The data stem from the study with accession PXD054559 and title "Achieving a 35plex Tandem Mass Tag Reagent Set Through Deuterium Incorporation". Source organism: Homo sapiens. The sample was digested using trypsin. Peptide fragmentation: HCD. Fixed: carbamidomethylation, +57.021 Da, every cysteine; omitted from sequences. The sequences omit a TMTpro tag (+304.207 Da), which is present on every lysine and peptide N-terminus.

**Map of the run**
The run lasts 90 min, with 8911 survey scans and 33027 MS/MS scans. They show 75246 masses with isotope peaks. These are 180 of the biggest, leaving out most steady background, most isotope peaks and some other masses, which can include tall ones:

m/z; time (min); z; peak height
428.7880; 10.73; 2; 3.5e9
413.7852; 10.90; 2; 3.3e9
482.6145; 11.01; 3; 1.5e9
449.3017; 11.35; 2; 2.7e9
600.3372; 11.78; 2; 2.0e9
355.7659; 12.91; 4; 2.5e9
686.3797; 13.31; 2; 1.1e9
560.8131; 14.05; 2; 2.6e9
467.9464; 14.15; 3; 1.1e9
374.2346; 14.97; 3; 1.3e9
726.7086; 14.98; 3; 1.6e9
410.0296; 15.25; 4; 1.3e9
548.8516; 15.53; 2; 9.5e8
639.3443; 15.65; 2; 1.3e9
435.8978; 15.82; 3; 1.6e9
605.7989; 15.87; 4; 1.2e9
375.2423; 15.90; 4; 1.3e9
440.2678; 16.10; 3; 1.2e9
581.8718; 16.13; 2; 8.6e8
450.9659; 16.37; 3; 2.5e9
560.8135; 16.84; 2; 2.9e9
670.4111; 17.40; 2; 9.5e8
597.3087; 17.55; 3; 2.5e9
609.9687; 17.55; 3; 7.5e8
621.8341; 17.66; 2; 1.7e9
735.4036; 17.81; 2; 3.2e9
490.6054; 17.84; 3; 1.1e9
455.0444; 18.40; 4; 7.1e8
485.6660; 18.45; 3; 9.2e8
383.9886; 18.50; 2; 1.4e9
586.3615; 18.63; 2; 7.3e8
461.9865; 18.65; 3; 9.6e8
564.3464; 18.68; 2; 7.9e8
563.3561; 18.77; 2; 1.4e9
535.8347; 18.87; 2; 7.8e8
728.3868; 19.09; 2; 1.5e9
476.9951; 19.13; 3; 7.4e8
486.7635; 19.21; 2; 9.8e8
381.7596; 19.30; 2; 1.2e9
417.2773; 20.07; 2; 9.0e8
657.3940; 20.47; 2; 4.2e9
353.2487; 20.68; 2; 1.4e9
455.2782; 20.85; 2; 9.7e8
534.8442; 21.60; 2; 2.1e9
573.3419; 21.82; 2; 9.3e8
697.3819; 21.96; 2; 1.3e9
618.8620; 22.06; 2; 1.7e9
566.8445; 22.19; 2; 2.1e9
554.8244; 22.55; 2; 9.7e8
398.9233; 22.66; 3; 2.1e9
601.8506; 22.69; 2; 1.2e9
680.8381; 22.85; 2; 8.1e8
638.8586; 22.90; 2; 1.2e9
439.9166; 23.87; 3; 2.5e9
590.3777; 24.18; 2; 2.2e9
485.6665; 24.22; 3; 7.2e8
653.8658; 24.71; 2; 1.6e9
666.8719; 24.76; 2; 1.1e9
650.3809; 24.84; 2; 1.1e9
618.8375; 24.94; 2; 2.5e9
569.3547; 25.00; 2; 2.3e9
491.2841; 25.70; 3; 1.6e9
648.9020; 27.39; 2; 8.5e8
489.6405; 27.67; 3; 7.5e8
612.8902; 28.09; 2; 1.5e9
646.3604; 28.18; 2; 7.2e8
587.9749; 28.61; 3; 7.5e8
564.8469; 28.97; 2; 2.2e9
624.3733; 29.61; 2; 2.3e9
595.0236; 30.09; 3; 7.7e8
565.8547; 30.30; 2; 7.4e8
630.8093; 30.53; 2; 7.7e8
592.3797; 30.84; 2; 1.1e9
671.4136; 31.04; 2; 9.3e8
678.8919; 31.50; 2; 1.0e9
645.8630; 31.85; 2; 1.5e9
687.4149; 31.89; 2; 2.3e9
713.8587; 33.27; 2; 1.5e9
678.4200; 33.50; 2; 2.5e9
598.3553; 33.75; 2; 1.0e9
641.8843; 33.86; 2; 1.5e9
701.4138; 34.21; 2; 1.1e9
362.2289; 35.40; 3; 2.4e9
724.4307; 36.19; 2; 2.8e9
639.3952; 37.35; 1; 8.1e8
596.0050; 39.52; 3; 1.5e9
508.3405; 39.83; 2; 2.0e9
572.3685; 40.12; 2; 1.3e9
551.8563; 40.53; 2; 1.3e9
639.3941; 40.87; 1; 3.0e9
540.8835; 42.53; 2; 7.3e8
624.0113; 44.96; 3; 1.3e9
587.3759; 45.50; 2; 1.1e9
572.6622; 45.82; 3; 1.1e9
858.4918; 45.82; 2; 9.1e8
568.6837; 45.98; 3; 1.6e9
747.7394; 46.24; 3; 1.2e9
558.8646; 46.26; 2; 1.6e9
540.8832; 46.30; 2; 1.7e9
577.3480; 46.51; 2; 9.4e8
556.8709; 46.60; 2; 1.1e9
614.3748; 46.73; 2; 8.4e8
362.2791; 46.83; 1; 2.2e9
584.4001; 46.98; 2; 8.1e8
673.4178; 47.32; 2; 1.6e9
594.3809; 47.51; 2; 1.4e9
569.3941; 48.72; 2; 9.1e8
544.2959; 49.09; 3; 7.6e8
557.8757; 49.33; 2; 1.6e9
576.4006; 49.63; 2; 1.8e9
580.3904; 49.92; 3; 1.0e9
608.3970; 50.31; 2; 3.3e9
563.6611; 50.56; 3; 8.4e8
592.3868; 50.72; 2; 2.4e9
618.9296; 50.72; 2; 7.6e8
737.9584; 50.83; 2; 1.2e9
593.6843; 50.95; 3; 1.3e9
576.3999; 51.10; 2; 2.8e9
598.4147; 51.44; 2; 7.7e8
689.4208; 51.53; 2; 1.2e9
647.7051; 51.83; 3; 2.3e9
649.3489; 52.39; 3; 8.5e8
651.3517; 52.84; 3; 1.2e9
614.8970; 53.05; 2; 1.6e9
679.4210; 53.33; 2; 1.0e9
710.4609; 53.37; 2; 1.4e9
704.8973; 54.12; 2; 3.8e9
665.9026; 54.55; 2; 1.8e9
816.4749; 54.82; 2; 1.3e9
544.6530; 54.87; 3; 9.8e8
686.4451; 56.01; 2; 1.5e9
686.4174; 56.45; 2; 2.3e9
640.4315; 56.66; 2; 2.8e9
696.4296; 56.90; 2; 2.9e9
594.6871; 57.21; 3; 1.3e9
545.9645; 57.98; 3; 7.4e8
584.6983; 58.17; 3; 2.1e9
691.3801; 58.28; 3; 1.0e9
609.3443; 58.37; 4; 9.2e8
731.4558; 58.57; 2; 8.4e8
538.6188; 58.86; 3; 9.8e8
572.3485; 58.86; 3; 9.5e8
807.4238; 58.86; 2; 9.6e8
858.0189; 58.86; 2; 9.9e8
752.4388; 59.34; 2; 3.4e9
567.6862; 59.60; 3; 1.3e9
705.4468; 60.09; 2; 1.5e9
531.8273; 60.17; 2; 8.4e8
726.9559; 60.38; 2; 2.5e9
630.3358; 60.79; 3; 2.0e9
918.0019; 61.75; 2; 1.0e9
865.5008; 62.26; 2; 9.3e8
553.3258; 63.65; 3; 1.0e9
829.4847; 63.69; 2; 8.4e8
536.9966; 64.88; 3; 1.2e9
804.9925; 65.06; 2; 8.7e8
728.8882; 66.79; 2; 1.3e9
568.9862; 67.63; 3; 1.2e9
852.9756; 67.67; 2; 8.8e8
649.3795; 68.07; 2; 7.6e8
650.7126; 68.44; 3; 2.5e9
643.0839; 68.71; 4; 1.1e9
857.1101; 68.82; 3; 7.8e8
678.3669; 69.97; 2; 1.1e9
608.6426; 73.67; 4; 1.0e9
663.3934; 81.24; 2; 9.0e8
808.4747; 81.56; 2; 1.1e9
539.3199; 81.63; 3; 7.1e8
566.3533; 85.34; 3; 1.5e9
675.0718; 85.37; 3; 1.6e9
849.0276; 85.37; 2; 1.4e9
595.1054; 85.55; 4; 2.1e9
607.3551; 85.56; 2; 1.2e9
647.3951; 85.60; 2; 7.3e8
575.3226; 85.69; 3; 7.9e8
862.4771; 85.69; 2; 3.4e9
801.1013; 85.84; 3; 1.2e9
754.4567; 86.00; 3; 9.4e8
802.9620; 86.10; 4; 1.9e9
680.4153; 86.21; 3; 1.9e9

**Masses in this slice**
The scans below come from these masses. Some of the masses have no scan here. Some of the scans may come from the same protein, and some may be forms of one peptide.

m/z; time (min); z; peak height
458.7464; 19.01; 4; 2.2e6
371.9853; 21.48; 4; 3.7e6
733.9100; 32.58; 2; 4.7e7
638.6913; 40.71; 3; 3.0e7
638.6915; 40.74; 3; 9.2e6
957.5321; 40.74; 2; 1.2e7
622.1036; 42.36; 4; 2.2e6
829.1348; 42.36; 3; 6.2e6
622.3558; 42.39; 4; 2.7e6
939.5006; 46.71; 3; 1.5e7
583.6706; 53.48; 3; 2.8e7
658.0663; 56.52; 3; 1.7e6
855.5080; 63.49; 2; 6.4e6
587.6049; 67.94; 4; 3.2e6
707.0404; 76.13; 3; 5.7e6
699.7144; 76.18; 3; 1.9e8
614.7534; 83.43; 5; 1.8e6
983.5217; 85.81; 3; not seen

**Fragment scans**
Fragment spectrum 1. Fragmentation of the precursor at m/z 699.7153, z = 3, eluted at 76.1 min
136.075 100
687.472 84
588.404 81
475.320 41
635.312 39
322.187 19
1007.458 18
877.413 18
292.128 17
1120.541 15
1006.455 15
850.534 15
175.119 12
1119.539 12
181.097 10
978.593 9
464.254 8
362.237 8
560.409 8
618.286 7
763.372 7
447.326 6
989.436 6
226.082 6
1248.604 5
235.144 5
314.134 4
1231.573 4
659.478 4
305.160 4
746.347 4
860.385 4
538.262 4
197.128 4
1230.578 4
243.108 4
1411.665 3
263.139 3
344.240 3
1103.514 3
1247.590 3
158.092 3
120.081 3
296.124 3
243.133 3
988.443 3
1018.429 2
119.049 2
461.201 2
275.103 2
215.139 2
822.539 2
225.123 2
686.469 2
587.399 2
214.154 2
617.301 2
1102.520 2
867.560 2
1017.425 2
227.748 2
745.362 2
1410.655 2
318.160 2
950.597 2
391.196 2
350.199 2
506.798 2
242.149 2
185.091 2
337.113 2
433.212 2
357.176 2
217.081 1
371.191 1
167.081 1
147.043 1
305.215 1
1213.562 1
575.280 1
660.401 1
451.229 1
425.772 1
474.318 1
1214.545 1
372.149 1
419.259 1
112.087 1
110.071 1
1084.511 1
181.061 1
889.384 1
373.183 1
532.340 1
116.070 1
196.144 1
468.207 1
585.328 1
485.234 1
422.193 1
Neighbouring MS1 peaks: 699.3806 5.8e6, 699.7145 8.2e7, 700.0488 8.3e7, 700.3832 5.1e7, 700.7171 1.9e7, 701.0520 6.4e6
Peaks accounted for: 175.12 y1; 322.19 y2; 451.23 y3; 538.26 y4; 635.31 y5; 318.16 y5++; 763.37 y6; 877.41 y7; 1006.46 y8; 1119.54 y9; 1247.59 y10; 1410.66 y11; 362.24 b1; 475.32 b2; 588.40 b3; 687.47 b4; 850.53 b5; 978.59 b6; 158.09 y1-NH3; 305.16 y2-NH3; 617.30 y5-H2O; 618.29 y5-NH3; 745.36 y6-H2O; 746.35 y6-NH3; 373.18 y6-H2O++; 860.39 y7-NH3; 988.44 y8-H2O; 989.44 y8-NH3; 1102.52 y9-NH3; 1230.58 y10-NH3; 447.33 a2; 560.41 a3; 659.48 a4; 822.54 a5; 950.60 a6; 167.08 internal PS-H2O; 185.09 internal PS; 214.15 internal QL-CO; 215.14 internal LE-CO; 217.08 internal SE; 225.12 internal LE-H2O; 235.14 internal VY-CO; 242.15 internal QL; 243.11 internal NQ; 243.13 internal LE; 263.14 internal VY; 292.13 internal YQ; 296.12 internal PSE-H2O; 314.13 internal PSE; 357.18 internal LEN; 371.19 internal QLE; 372.15 internal ENQ; 391.20 internal VYQ; 461.20 internal PSEF; 485.23 internal QLEN; 112.09 R-NH3 immonium; 120.08 F immonium; 136.08 Y immonium; 305.22 cleaved tag; 1007.46 y8 isotope; 1120.54 y9 isotope; 1231.57 y10-NH3 isotope
Proposed sequence: GLIVYQLENQPSEFR
Confidence in the match: high
From: mRNA export factor RAE1 (RAE1, P78406)

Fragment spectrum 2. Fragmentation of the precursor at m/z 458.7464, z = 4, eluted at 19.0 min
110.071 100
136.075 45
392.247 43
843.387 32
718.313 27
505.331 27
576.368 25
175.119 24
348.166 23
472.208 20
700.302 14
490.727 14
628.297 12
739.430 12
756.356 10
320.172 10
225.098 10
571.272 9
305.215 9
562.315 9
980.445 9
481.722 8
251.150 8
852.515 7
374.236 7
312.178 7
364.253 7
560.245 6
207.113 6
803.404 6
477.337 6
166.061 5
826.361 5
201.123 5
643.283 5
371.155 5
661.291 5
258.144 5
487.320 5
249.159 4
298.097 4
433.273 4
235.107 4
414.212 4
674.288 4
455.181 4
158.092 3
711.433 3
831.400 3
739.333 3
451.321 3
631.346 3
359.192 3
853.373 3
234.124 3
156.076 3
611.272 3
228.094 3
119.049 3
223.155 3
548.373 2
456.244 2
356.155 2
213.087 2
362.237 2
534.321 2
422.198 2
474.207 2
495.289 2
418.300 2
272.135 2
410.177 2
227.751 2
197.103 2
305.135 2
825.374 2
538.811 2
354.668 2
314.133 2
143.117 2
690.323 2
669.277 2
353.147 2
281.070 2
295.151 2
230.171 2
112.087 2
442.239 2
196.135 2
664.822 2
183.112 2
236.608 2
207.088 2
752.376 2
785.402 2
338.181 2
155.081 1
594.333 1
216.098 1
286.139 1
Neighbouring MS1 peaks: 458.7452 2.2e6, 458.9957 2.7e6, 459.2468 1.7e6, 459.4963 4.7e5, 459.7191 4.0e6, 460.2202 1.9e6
Peaks accounted for: 175.12 y1; 312.18 y2; 472.21 y3; 236.61 y3++; 571.27 y4; 286.14 y4++; 628.30 y5; 756.36 y6; 843.39 y7; 422.20 y7++; 980.45 y8; 490.73 y8++; 392.25 b1; 505.33 b2; 576.37 b3; 739.43 b4; 852.52 b5; 495.29 b6++; 538.81 b7++; 631.35 b9++; 158.09 y1-NH3; 295.15 y2-NH3; 455.18 y3-NH3; 228.09 y3-NH3++; 611.27 y5-NH3; 739.33 y6-NH3; 825.37 y7-H2O; 826.36 y7-NH3; 481.72 y8-H2O++; 487.32 b2-H2O; 752.38 b11-NH3++; 364.25 a1; 477.34 a2; 548.37 a3; 711.43 a4; 197.10 internal HS-CO; 207.09 internal HS-H2O; 207.11 internal AY-CO; 216.10 internal SQ; 223.16 internal IH-CO; 225.10 internal HS; 235.11 internal AY; 251.15 internal IH; 298.10 internal CH; 320.17 internal IHS-H2O; 338.18 internal IHS; 410.18 internal HSQG; 414.21 internal YIH; 110.07 H immonium; 112.09 R-NH3 immonium; 136.08 Y immonium; 305.22 cleaved tag
Proposed sequence: SLAYIHSQGVCHR
Confidence in the match: high
From: Glycogen synthase kinase-3 alpha (GSK3A, P49840)

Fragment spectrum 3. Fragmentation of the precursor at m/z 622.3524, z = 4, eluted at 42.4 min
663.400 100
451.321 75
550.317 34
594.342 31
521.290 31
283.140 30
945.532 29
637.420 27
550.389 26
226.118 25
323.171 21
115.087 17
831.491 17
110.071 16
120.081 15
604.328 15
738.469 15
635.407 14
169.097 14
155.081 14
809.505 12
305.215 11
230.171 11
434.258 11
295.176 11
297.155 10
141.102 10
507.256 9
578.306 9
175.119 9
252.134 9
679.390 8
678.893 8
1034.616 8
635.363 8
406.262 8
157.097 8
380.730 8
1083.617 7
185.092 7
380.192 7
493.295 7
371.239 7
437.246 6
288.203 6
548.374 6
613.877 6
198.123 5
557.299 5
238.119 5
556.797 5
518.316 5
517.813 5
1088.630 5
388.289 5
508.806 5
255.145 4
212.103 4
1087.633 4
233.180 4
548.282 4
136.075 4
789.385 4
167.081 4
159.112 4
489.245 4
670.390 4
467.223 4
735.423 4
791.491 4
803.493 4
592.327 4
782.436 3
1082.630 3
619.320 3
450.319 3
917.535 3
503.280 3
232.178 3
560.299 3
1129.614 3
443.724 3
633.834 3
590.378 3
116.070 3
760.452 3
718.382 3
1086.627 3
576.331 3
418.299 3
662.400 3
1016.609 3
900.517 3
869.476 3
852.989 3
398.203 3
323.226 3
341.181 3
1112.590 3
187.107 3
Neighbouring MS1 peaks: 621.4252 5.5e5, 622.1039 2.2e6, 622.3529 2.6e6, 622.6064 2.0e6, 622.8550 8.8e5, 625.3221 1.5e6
Peaks accounted for: 451.32 y1; 550.39 y2; 637.42 y3; 738.47 y4; 809.51 y5; 1034.62 y7; 517.81 y7++; 678.89 y11++; 406.26 b1; 493.30 b2; 550.32 b3; 663.40 b4; 760.45 b5; 831.49 b6; 945.53 b7; 1129.61 b9; 791.49 y5-H2O; 1016.61 y7-H2O; 508.81 y7-H2O++; 1088.63 y8-NH3; 1112.59 b9-NH3; 635.41 a4; 803.49 a6; 917.54 a7; 141.10 internal PA-CO; 155.08 internal PG; 157.10 internal PS-CO; 159.11 internal SV-CO; 167.08 internal PS-H2O; 169.10 internal PA; 185.09 internal PS; 187.11 internal SV; 198.12 internal PQ-CO; 212.10 internal NP; 226.12 internal PQ; 252.13 internal PGP; 283.14 internal PAN; 297.16 internal APQ; 323.17 internal PGPA; 380.19 internal PANP; 398.20 internal PQAT; 467.22 internal PANPS; 507.26 internal PSPGPA; 548.28 internal PGPAPQ; 305.22 cleaved tag; 518.32 y7++ isotope; 679.39 y11++ isotope
Proposed sequence: TSGLPANPSPGPAPQATSVK with an M+1 precursor
Confidence in the match: high
From: KAT8 regulatory NSL complex subunit 3 (KANSL3, Q9P2N6)

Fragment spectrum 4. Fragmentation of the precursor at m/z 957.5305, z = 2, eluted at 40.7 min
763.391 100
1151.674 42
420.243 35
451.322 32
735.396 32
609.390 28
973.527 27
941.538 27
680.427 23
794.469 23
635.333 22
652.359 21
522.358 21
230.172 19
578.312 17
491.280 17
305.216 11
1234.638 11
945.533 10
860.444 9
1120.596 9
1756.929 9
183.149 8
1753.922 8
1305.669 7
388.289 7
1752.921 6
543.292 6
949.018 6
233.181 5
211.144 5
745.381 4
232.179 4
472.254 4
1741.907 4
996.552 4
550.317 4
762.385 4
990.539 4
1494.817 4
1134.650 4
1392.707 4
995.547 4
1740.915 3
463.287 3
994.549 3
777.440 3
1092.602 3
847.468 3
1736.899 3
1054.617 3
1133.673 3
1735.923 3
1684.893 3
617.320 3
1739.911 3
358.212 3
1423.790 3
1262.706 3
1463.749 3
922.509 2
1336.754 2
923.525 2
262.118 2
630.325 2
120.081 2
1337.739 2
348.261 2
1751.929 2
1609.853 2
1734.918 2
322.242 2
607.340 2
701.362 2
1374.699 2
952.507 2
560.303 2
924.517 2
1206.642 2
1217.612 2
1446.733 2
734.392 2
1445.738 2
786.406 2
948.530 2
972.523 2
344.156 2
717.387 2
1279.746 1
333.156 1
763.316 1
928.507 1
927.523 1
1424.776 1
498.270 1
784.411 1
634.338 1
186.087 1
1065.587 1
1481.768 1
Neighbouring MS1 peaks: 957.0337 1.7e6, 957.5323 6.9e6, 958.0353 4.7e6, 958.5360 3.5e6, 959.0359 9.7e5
Peaks accounted for: 451.32 y1; 522.36 y2; 609.39 y3; 680.43 y4; 794.47 y5; 941.54 y6; 1054.62 y7; 1151.67 y8; 1336.75 y10; 1423.79 y11; 1494.82 y12; 420.24 b1; 491.28 b2; 578.31 b3; 635.33 b4; 763.39 b5; 860.44 b6; 973.53 b7; 1120.60 b8; 1234.64 b9; 1305.67 b10; 1392.71 b11; 1463.75 b12; 777.44 y5-NH3; 923.53 y6-H2O; 924.52 y6-NH3; 1133.67 y8-H2O; 1134.65 y8-NH3; 1262.71 y9-NH3; 560.30 b3-H2O; 617.32 b4-H2O; 745.38 b5-H2O; 1217.61 b9-NH3; 1374.70 b11-H2O; 1445.74 b12-H2O; 463.29 a2; 550.32 a3; 607.34 a4; 735.40 a5; 945.53 a7; 1092.60 a8; 1206.64 a9; 948.53 precursor-H2O++; 949.02 precursor-NH3++; 183.15 internal PI-CO; 186.09 internal GQ; 211.14 internal PI; 262.12 internal FN; 333.16 internal FNA; 344.16 internal ASGQ; 358.21 internal PIF; 472.25 internal PIFN; 543.29 internal PIFNA; 630.33 internal PIFNAS; 120.08 F immonium; 305.22 cleaved tag; 1446.73 b12-H2O isotope
Proposed sequence: DASGQPIFNASAK
Confidence in the match: high
From: NF-kappa-B-repressing factor (NKRF, O15226)

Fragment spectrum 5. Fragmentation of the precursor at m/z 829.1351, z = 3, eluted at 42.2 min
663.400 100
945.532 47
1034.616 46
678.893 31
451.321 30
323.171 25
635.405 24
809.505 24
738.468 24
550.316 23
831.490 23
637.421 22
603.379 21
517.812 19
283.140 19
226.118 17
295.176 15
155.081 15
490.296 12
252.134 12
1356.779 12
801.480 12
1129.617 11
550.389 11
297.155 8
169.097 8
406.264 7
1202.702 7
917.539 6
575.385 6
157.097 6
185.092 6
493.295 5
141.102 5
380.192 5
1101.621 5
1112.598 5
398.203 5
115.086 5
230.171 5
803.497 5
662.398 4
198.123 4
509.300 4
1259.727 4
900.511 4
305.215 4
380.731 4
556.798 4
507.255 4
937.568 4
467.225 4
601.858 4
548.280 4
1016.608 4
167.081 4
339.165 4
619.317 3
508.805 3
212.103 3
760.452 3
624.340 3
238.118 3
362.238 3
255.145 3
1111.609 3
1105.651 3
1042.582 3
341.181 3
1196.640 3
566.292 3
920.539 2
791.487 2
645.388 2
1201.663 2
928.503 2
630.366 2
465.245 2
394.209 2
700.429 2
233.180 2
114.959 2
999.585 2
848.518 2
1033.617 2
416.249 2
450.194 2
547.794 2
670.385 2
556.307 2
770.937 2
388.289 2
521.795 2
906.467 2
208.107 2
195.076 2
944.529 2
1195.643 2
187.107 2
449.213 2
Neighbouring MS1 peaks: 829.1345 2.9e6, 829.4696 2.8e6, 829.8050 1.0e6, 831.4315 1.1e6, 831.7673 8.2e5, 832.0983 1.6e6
Peaks accounted for: 451.32 y1; 550.39 y2; 637.42 y3; 738.47 y4; 809.51 y5; 937.57 y6; 1034.62 y7; 517.81 y7++; 1105.65 y8; 1202.70 y9; 601.86 y9++; 1259.73 y10; 630.37 y10++; 1356.78 y11; 678.89 y11++; 770.94 y13++; 406.26 b1; 493.30 b2; 550.32 b3; 663.40 b4; 760.45 b5; 831.49 b6; 945.53 b7; 1042.58 b8; 1129.62 b9; 791.49 y5-H2O; 920.54 y6-NH3; 1016.61 y7-H2O; 508.81 y7-H2O++; 509.30 y7-NH3++; 670.39 y11-NH3++; 645.39 b4-H2O; 928.50 b7-NH3; 1111.61 b9-H2O; 1112.60 b9-NH3; 635.41 a4; 803.50 a6; 917.54 a7; 1101.62 a9; 141.10 internal PA-CO; 155.08 internal PG; 157.10 internal PS-CO; 167.08 internal PS-H2O; 169.10 internal PA; 185.09 internal PS; 187.11 internal SV; 198.12 internal PQ-CO; 212.10 internal NP; 226.12 internal PQ; 252.13 internal PGP; 283.14 internal PAN; 297.16 internal APQ; 323.17 internal PGPA; 339.17 internal PSPG; 380.19 internal PANP; 394.21 internal PAPQ; 398.20 internal PQAT; 465.25 internal PAPQA; 467.23 internal PANPS; 507.26 internal PSPGPA; 548.28 internal PGPAPQ; 566.29 internal PAPQAT; 305.22 cleaved tag
Proposed sequence: TSGLPANPSPGPAPQATSVK
Confidence in the match: high
From: KAT8 regulatory NSL complex subunit 3 (KANSL3, Q9P2N6)

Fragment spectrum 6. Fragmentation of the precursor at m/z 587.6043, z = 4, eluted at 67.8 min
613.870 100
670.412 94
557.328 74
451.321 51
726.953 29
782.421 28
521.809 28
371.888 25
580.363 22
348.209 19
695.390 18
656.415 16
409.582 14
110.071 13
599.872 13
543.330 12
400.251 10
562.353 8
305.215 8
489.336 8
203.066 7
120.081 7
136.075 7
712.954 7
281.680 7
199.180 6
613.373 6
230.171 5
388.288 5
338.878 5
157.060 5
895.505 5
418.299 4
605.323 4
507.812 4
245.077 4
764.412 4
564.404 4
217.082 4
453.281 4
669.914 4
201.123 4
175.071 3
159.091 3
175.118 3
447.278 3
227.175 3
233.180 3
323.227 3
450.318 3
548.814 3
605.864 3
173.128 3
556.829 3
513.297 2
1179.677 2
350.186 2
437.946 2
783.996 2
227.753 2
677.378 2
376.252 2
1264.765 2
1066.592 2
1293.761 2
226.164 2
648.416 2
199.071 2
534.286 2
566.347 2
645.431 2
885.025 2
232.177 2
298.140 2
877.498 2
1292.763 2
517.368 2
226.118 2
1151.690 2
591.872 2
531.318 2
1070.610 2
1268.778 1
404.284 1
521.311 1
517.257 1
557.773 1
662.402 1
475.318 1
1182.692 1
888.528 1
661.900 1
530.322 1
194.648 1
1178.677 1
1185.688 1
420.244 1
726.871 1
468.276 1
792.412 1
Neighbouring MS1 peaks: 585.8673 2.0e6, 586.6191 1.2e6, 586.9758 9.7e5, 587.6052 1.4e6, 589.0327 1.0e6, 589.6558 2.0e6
Peaks accounted for: 451.32 y1; 226.16 y1++; 580.36 y2; 695.39 y3; 782.42 y4; 895.51 y5; 376.25 b1; 489.34 b2; 645.43 b3; 453.28 b5++; 521.81 b6++; 348.21 b6+++; 557.33 b7++; 371.89 b7+++; 613.87 b8++; 409.58 b8+++; 670.41 b9++; 447.28 b9+++; 726.95 b10++; 562.35 y2-H2O; 281.68 y2-H2O++; 677.38 y3-H2O; 764.41 y4-H2O; 877.50 y5-H2O; 888.53 b5-NH3; 513.30 b6-NH3++; 548.81 b7-NH3++; 661.90 b9-NH3++; 173.13 internal LS-CO; 175.07 internal SD-CO; 199.18 internal LL-CO; 201.12 internal LS; 203.07 internal SD; 217.08 internal DE-CO; 227.18 internal LL; 245.08 internal DE; 110.07 H immonium; 136.08 Y immonium; 305.22 cleaved tag; 662.40 b9-NH3++ isotope
Proposed sequence: AIRPYHALLLLSDEK
Confidence in the match: high
From: GATOR1 complex protein NPRL3 (NPRL3, Q12980)

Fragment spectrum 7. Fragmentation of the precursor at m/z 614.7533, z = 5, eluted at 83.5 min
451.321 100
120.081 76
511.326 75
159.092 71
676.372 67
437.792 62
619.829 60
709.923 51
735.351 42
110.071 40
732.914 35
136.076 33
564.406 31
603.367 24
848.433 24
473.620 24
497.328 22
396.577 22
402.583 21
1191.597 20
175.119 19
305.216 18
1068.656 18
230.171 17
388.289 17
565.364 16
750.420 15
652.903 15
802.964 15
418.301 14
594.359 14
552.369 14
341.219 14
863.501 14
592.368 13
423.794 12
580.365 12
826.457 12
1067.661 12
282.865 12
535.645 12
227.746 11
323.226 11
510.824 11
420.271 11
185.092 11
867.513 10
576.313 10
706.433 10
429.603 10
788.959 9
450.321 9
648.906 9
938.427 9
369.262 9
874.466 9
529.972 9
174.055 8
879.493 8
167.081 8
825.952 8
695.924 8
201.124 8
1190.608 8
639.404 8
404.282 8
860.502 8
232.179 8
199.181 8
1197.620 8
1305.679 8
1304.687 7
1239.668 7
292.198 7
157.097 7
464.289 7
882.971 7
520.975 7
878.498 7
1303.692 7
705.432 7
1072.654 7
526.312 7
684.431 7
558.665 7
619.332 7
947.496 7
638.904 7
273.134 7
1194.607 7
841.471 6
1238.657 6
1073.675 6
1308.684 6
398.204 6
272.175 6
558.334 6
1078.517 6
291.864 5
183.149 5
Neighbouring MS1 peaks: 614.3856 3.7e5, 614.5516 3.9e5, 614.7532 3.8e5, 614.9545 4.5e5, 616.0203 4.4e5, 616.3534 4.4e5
Peaks accounted for: 175.12 y1; 576.31 y6++; 1238.66 y7; 619.83 y7++; 676.37 y8++; 732.91 y9++; 825.95 y10++; 882.97 y11++; 369.26 b1++; 437.79 b2++; 292.20 b2+++; 511.33 b3++; 341.22 b3+++; 603.37 b5++; 402.58 b5+++; 652.90 b6++; 709.92 b7++; 473.62 b7+++; 802.96 b8++; 535.65 b8+++; 867.51 b14+++; 874.47 y11-NH3++; 594.36 b5-H2O++; 157.10 internal PS-CO; 167.08 internal PS-H2O; 185.09 internal PS; 201.12 internal IS; 398.20 internal PSVN; 110.07 H immonium; 120.08 F immonium; 136.08 Y immonium; 159.09 W immonium; 305.22 cleaved tag; 826.46 y10++ isotope; 1239.67 y7 isotope
Proposed sequence: KHFPSVNWLISYSKYMR with an M+1 precursor
Confidence in the match: high
From: V-type proton ATPase catalytic subunit A (ATP6V1A, P38606)

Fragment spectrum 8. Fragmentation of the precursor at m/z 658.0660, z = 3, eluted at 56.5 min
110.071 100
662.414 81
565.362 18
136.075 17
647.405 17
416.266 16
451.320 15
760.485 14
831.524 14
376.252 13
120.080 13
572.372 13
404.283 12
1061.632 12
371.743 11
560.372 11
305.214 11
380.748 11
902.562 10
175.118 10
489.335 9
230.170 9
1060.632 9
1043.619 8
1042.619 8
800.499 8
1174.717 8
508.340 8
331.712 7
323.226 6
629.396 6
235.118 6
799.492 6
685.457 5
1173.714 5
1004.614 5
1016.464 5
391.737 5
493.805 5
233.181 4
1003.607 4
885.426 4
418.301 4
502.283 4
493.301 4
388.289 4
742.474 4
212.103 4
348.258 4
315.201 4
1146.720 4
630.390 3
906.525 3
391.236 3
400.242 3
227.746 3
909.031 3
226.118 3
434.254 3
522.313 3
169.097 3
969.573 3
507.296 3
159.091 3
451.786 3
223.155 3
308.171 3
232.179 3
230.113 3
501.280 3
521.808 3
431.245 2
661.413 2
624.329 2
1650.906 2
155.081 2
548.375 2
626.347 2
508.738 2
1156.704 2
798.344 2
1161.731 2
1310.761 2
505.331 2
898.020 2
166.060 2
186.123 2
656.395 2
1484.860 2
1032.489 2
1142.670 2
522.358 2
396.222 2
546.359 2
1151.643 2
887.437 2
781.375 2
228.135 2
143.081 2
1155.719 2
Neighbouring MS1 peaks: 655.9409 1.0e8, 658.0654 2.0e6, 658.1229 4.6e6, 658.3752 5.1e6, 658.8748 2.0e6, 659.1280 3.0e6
Peaks accounted for: 451.32 y1; 508.34 y2; 565.36 y3; 662.41 y4; 331.71 y4++; 400.24 y5++; 969.57 y7; 376.25 b1; 489.34 b2; 560.37 b3; 647.41 b4; 760.49 b5; 831.52 b6; 902.56 b7; 1003.61 b8; 1060.63 b9; 1173.71 b10; 629.40 b4-H2O; 742.47 b5-H2O; 1042.62 b9-H2O; 348.26 a1; 143.08 internal AA; 155.08 internal PG; 212.10 internal PGG; 230.11 internal ATG; 235.12 internal HP; 308.17 internal GLH; 110.07 H immonium; 305.21 cleaved tag; 1004.61 b8 isotope; 1043.62 b9-H2O isotope
Proposed sequence: AIASLAATGLHPGGK
Confidence in the match: high
From: Pumilio homolog 3 (PUM3, Q15397)

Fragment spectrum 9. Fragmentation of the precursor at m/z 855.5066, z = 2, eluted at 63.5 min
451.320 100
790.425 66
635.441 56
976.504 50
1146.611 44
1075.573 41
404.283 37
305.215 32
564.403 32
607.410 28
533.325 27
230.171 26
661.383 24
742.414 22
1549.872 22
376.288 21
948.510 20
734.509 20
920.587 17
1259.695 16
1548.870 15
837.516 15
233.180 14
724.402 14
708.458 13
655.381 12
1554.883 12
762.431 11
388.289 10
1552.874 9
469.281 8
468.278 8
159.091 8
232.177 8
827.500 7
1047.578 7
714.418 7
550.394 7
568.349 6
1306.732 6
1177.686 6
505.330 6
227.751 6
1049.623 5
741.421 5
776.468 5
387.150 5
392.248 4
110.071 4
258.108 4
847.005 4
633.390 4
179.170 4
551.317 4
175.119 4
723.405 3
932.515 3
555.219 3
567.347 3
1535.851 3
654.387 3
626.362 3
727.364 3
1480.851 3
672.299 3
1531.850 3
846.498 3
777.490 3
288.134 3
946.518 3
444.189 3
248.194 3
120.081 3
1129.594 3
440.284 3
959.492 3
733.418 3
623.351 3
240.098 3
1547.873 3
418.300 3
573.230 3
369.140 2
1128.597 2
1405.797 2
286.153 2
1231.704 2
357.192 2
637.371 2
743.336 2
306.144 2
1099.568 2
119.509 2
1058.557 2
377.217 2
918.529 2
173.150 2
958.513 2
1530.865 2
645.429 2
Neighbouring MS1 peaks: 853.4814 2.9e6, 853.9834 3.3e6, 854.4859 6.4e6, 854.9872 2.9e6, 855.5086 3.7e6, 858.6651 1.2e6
Peaks accounted for: 451.32 y1; 564.40 y2; 635.44 y3; 734.51 y4; 920.59 y5; 1049.62 y6; 1177.69 y7; 1306.73 y8; 404.28 b1; 533.33 b2; 661.38 b3; 790.43 b4; 976.50 b5; 1075.57 b6; 1146.61 b7; 1259.70 b8; 1128.60 b7-H2O; 1129.59 b7-NH3; 376.29 a1; 505.33 a2; 633.39 a3; 762.43 a4; 948.51 a5; 1047.58 a6; 1231.70 a8; 846.50 precursor-H2O++; 240.10 internal EQ-H2O; 258.11 internal EQ; 286.15 internal WV; 357.19 internal WVA; 369.14 internal EQE-H2O; 387.15 internal EQE; 444.19 internal QEW; 573.23 internal EQEW; 159.09 W immonium; 305.22 cleaved tag; 847.01 precursor-H2O++ isotope
Proposed sequence: VEQEWVAIK
Confidence in the match: high
From: Dual specificity tyrosine-phosphorylation-regulated kinase 1A (DYRK1A, Q13627)

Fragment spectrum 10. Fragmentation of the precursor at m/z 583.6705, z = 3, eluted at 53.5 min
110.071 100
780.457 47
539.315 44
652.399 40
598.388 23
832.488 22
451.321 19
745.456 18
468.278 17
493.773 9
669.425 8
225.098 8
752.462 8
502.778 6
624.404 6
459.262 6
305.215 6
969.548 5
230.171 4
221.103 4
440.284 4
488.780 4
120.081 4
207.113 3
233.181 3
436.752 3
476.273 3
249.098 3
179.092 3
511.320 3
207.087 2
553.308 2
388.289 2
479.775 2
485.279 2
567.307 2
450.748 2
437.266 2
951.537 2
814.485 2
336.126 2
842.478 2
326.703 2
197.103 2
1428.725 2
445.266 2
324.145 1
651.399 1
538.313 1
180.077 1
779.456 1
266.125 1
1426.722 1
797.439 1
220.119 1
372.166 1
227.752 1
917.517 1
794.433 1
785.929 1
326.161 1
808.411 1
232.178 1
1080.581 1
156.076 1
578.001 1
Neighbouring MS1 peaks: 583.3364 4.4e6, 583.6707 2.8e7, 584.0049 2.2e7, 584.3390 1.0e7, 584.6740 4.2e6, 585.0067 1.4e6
Peaks accounted for: 451.32 y1; 598.39 y2; 745.46 y3; 832.49 y4; 969.55 y5; 485.28 y5++; 468.28 b1; 539.32 b2; 652.40 b3; 780.46 b4; 917.52 b5; 459.26 b5++; 502.78 b6++; 814.49 y4-H2O; 951.54 y5-H2O; 476.27 y5-H2O++; 1080.58 y6-NH3; 450.75 b5-NH3++; 493.77 b6-H2O++; 567.31 b7-H2O++; 440.28 a1; 511.32 a2; 624.40 a3; 752.46 a4; 578.00 precursor-NH3+++; 197.10 internal HS-CO; 207.09 internal HS-H2O; 225.10 internal HS; 266.13 internal QH; 372.17 internal HSF; 110.07 H immonium; 120.08 F immonium; 305.22 cleaved tag
Proposed sequence: YALQHSFFK
Confidence in the match: high
From: Dual specificity tyrosine-phosphorylation-regulated kinase 1A (DYRK1A, Q13627)

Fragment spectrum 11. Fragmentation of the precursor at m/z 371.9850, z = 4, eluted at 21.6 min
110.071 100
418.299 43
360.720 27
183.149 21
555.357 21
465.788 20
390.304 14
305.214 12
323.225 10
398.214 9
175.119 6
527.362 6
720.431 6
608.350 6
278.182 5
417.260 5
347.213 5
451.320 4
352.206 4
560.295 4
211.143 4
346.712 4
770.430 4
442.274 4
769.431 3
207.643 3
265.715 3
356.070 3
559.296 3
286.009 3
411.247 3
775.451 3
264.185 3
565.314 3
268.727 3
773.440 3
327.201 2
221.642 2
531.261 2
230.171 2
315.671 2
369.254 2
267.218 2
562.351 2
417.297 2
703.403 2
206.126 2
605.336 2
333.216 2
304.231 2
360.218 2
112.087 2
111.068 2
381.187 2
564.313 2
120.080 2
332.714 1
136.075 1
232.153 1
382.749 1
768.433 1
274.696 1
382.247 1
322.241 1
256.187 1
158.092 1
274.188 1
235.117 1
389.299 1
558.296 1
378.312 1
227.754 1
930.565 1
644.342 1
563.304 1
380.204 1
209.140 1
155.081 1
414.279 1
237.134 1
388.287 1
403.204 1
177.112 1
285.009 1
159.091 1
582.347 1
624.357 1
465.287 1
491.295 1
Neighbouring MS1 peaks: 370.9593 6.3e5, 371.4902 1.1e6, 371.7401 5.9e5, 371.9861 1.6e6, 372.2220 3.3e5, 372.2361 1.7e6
Peaks accounted for: 451.32 y1; 417.26 y4++; 930.57 y5; 465.79 y5++; 442.27 b1; 221.64 b1++; 555.36 b2; 278.18 b2++; 360.22 y3-NH3++; 414.28 a1; 527.36 a2; 110.07 H immonium; 159.09 W immonium; 305.21 cleaved tag
Proposed sequence: HIPPWVK
Confidence in the match: medium
From: Developmental pluripotency-associated 5 protein (DPPA5, A6NC42), if the peptide is right

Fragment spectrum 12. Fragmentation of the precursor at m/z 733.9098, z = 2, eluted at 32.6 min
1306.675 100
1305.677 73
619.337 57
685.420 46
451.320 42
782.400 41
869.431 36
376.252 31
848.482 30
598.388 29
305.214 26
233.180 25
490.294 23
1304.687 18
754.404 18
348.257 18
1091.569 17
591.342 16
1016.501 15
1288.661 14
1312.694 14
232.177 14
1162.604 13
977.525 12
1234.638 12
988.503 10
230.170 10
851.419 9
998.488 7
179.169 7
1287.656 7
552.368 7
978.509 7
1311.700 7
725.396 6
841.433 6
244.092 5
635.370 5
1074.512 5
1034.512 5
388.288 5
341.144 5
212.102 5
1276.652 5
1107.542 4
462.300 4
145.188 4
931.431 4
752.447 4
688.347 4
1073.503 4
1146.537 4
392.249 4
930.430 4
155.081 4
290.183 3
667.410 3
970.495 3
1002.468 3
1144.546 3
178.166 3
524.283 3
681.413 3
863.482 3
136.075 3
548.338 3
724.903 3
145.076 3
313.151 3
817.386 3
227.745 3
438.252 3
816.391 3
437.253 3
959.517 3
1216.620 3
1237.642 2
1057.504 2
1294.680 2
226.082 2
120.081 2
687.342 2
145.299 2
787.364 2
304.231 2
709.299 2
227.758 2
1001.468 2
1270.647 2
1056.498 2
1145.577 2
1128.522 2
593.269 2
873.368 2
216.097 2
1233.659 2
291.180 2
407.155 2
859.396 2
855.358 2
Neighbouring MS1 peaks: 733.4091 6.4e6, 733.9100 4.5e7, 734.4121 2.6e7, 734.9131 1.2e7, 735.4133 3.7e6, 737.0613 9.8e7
Peaks accounted for: 451.32 y1; 598.39 y2; 685.42 y3; 848.48 y4; 977.53 y5; 1091.57 y6; 376.25 b1; 490.29 b2; 619.34 b3; 782.40 b4; 869.43 b5; 1016.50 b6; 667.41 y3-H2O; 959.52 y5-H2O; 851.42 b5-H2O; 998.49 b6-H2O; 348.26 a1; 462.30 a2; 591.34 a3; 754.40 a4; 841.43 a5; 988.50 a6; 724.90 precursor-H2O++; 725.40 precursor-NH3++; 216.10 internal NE-CO; 226.08 internal NE-H2O; 244.09 internal NE; 407.16 internal NEY; 120.08 F immonium; 136.08 Y immonium; 305.21 cleaved tag
Proposed sequence: ANEYSFK
Confidence in the match: high
From: [Pyruvate dehydrogenase [acetyl-transferring]]-phosphatase 1, mitochondrial (PDP1, Q9P0J1)

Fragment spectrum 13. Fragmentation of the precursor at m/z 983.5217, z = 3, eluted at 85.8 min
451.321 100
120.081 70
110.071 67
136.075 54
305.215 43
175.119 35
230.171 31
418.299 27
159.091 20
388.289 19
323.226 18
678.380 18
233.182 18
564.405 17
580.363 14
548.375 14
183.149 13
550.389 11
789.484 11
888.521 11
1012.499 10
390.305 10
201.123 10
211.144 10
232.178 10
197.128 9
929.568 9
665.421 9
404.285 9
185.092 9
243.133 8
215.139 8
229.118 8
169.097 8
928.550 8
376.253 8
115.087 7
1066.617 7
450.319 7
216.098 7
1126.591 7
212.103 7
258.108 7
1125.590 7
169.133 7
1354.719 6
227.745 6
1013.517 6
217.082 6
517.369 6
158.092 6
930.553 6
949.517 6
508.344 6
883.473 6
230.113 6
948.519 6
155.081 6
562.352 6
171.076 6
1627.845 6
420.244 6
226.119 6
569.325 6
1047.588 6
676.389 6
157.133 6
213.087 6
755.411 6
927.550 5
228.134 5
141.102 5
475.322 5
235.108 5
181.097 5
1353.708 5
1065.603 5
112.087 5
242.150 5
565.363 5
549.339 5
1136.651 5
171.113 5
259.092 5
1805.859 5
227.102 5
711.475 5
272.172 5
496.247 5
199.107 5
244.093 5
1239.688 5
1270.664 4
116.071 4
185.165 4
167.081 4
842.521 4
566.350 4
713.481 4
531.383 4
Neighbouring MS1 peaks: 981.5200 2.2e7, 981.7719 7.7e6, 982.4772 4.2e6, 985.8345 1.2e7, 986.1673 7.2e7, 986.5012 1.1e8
Peaks accounted for: 451.32 y1; 550.39 y2; 665.42 y3; 569.33 b2; 755.41 b3; 883.47 b4; 1012.50 b5; 1125.59 b6; 1353.71 b8; 136.08 Y immonium; 159.09 W immonium; 305.22 cleaved tag; 1126.59 b6 isotope; 1354.72 b8 isotope
Proposed sequence: TYWQELIDLNTGESTDIDVK
Confidence in the match: fairly high
From: [Pyruvate dehydrogenase [acetyl-transferring]]-phosphatase 1, mitochondrial (PDP1, Q9P0J1)

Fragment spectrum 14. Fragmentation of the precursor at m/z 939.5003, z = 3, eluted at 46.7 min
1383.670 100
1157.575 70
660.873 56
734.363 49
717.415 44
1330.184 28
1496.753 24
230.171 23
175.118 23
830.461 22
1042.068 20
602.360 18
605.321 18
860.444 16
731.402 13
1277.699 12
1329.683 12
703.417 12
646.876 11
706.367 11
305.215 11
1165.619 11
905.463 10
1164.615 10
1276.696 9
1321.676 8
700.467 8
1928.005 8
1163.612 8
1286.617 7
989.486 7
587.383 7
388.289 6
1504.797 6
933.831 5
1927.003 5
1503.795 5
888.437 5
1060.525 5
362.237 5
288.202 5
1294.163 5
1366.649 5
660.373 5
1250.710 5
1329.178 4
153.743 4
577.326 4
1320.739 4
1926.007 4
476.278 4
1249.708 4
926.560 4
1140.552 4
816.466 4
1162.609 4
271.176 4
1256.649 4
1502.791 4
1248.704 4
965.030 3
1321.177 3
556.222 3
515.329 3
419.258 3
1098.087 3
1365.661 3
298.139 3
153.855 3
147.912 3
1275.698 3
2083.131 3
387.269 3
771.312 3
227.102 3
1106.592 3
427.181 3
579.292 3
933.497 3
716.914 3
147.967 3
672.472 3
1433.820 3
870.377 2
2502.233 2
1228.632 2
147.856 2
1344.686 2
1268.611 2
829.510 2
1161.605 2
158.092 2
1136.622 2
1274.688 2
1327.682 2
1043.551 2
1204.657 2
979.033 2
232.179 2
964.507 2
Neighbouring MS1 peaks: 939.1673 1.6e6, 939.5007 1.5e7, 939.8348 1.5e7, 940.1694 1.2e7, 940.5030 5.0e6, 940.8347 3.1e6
Peaks accounted for: 175.12 y1; 288.20 y2; 387.27 y3; 515.33 y4; 602.36 y5; 731.40 y6; 860.44 y7; 989.49 y8; 1060.53 y9; 1157.58 y10; 579.29 y10++; 1286.62 y11; 1383.67 y12; 1496.75 y13; 965.03 y14++; 2083.13 y16; 1042.07 y16++; 1106.59 y17++; 362.24 b1; 419.26 b2; 476.28 b3; 605.32 b4; 734.36 b5; 888.44 b7; 1320.74 b8; 660.87 b8++; 1433.82 b9; 717.42 b9++; 830.46 b11++; 979.03 b14++; 1043.55 b15++; 158.09 y1-NH3; 271.18 y2-NH3; 1140.55 y10-NH3; 1268.61 y11-H2O; 1365.66 y12-H2O; 1366.65 y12-NH3; 1098.09 y17-NH3++; 1162.61 y18-NH3++; 577.33 a4; 706.37 a5; 933.50 precursor-H2O+++; 933.83 precursor-NH3+++; 227.10 internal EP; 298.14 internal EPA; 427.18 internal EPAE; 556.22 internal PAEEE; 587.38 internal PGK; 700.47 internal PGKL; 926.56 internal PGKLPE; 305.22 cleaved tag
Proposed sequence: GGGEEPGKLPEPAEEESQVLR
Confidence in the match: high
From: Protein lin-28 homolog B (LIN28B, Q6ZN17)

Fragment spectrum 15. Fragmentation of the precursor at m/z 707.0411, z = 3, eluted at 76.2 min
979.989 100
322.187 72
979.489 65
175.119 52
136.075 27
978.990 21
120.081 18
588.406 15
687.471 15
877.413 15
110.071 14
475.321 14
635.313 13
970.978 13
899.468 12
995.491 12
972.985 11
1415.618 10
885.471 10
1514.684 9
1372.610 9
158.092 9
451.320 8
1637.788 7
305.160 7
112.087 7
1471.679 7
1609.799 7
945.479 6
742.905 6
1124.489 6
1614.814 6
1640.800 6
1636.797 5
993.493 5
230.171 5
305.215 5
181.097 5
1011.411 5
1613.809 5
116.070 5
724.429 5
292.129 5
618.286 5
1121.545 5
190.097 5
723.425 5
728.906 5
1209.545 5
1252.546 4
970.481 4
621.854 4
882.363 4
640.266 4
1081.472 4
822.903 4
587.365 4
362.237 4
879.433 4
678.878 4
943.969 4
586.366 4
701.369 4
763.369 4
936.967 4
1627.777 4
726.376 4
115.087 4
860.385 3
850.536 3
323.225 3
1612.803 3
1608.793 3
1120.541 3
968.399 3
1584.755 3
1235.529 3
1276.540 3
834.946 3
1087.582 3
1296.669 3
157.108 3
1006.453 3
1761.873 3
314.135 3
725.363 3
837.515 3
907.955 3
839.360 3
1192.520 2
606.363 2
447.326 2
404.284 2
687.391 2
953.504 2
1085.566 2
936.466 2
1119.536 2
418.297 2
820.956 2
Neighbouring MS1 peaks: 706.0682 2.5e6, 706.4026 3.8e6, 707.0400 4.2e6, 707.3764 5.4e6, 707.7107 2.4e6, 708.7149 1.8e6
Peaks accounted for: -
Proposed sequence: no peptide assigned

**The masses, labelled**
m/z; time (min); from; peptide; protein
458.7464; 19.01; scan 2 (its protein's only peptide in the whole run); SLAYIHSQGVCHR; GSK3A (rests on one peptide)
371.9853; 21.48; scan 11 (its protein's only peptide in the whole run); HIPPWVK (uncertain); DPPA5, if the peptide is right (rests on one peptide)
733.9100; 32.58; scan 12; ANEYSFK; PDP1
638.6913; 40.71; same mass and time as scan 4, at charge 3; DASGQPIFNASAK; NKRF
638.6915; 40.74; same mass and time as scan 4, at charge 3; DASGQPIFNASAK; NKRF
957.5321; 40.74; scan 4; DASGQPIFNASAK; NKRF
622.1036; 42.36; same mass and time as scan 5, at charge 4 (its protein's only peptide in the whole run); TSGLPANPSPGPAPQATSVK; KANSL3 (rests on one peptide)
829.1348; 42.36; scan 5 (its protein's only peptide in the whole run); TSGLPANPSPGPAPQATSVK; KANSL3 (rests on one peptide)
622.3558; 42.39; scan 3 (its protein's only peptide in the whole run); TSGLPANPSPGPAPQATSVK with an M+1 precursor; KANSL3 (rests on one peptide)
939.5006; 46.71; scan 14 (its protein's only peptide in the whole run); GGGEEPGKLPEPAEEESQVLR; LIN28B (rests on one peptide)
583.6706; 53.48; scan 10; YALQHSFFK; DYRK1A
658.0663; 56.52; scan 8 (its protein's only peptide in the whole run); AIASLAATGLHPGGK; PUM3 (rests on one peptide)
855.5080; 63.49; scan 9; VEQEWVAIK; DYRK1A
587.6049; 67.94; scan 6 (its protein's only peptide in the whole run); AIRPYHALLLLSDEK; NPRL3 (rests on one peptide)
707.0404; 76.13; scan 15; unlabelled; -
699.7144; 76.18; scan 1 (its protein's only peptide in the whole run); GLIVYQLENQPSEFR; RAE1 (rests on one peptide)
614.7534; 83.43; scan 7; KHFPSVNWLISYSKYMR with an M+1 precursor; ATP6V1A
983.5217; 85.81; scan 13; TYWQELIDLNTGESTDIDVK; PDP1

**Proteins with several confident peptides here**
- Scans 9 and 10: 2 peptides of Dual specificity tyrosine-phosphorylation-regulated kinase 1A (DYRK1A, Q13627). These scans cover residues 180-188 and 472-480 of its 763 residues.
- Scans 12 and 13: 2 peptides of [Pyruvate dehydrogenase [acetyl-transferring]]-phosphatase 1, mitochondrial (PDP1, Q9P0J1). These scans cover residues 91-97 and 214-233 of its 537 residues.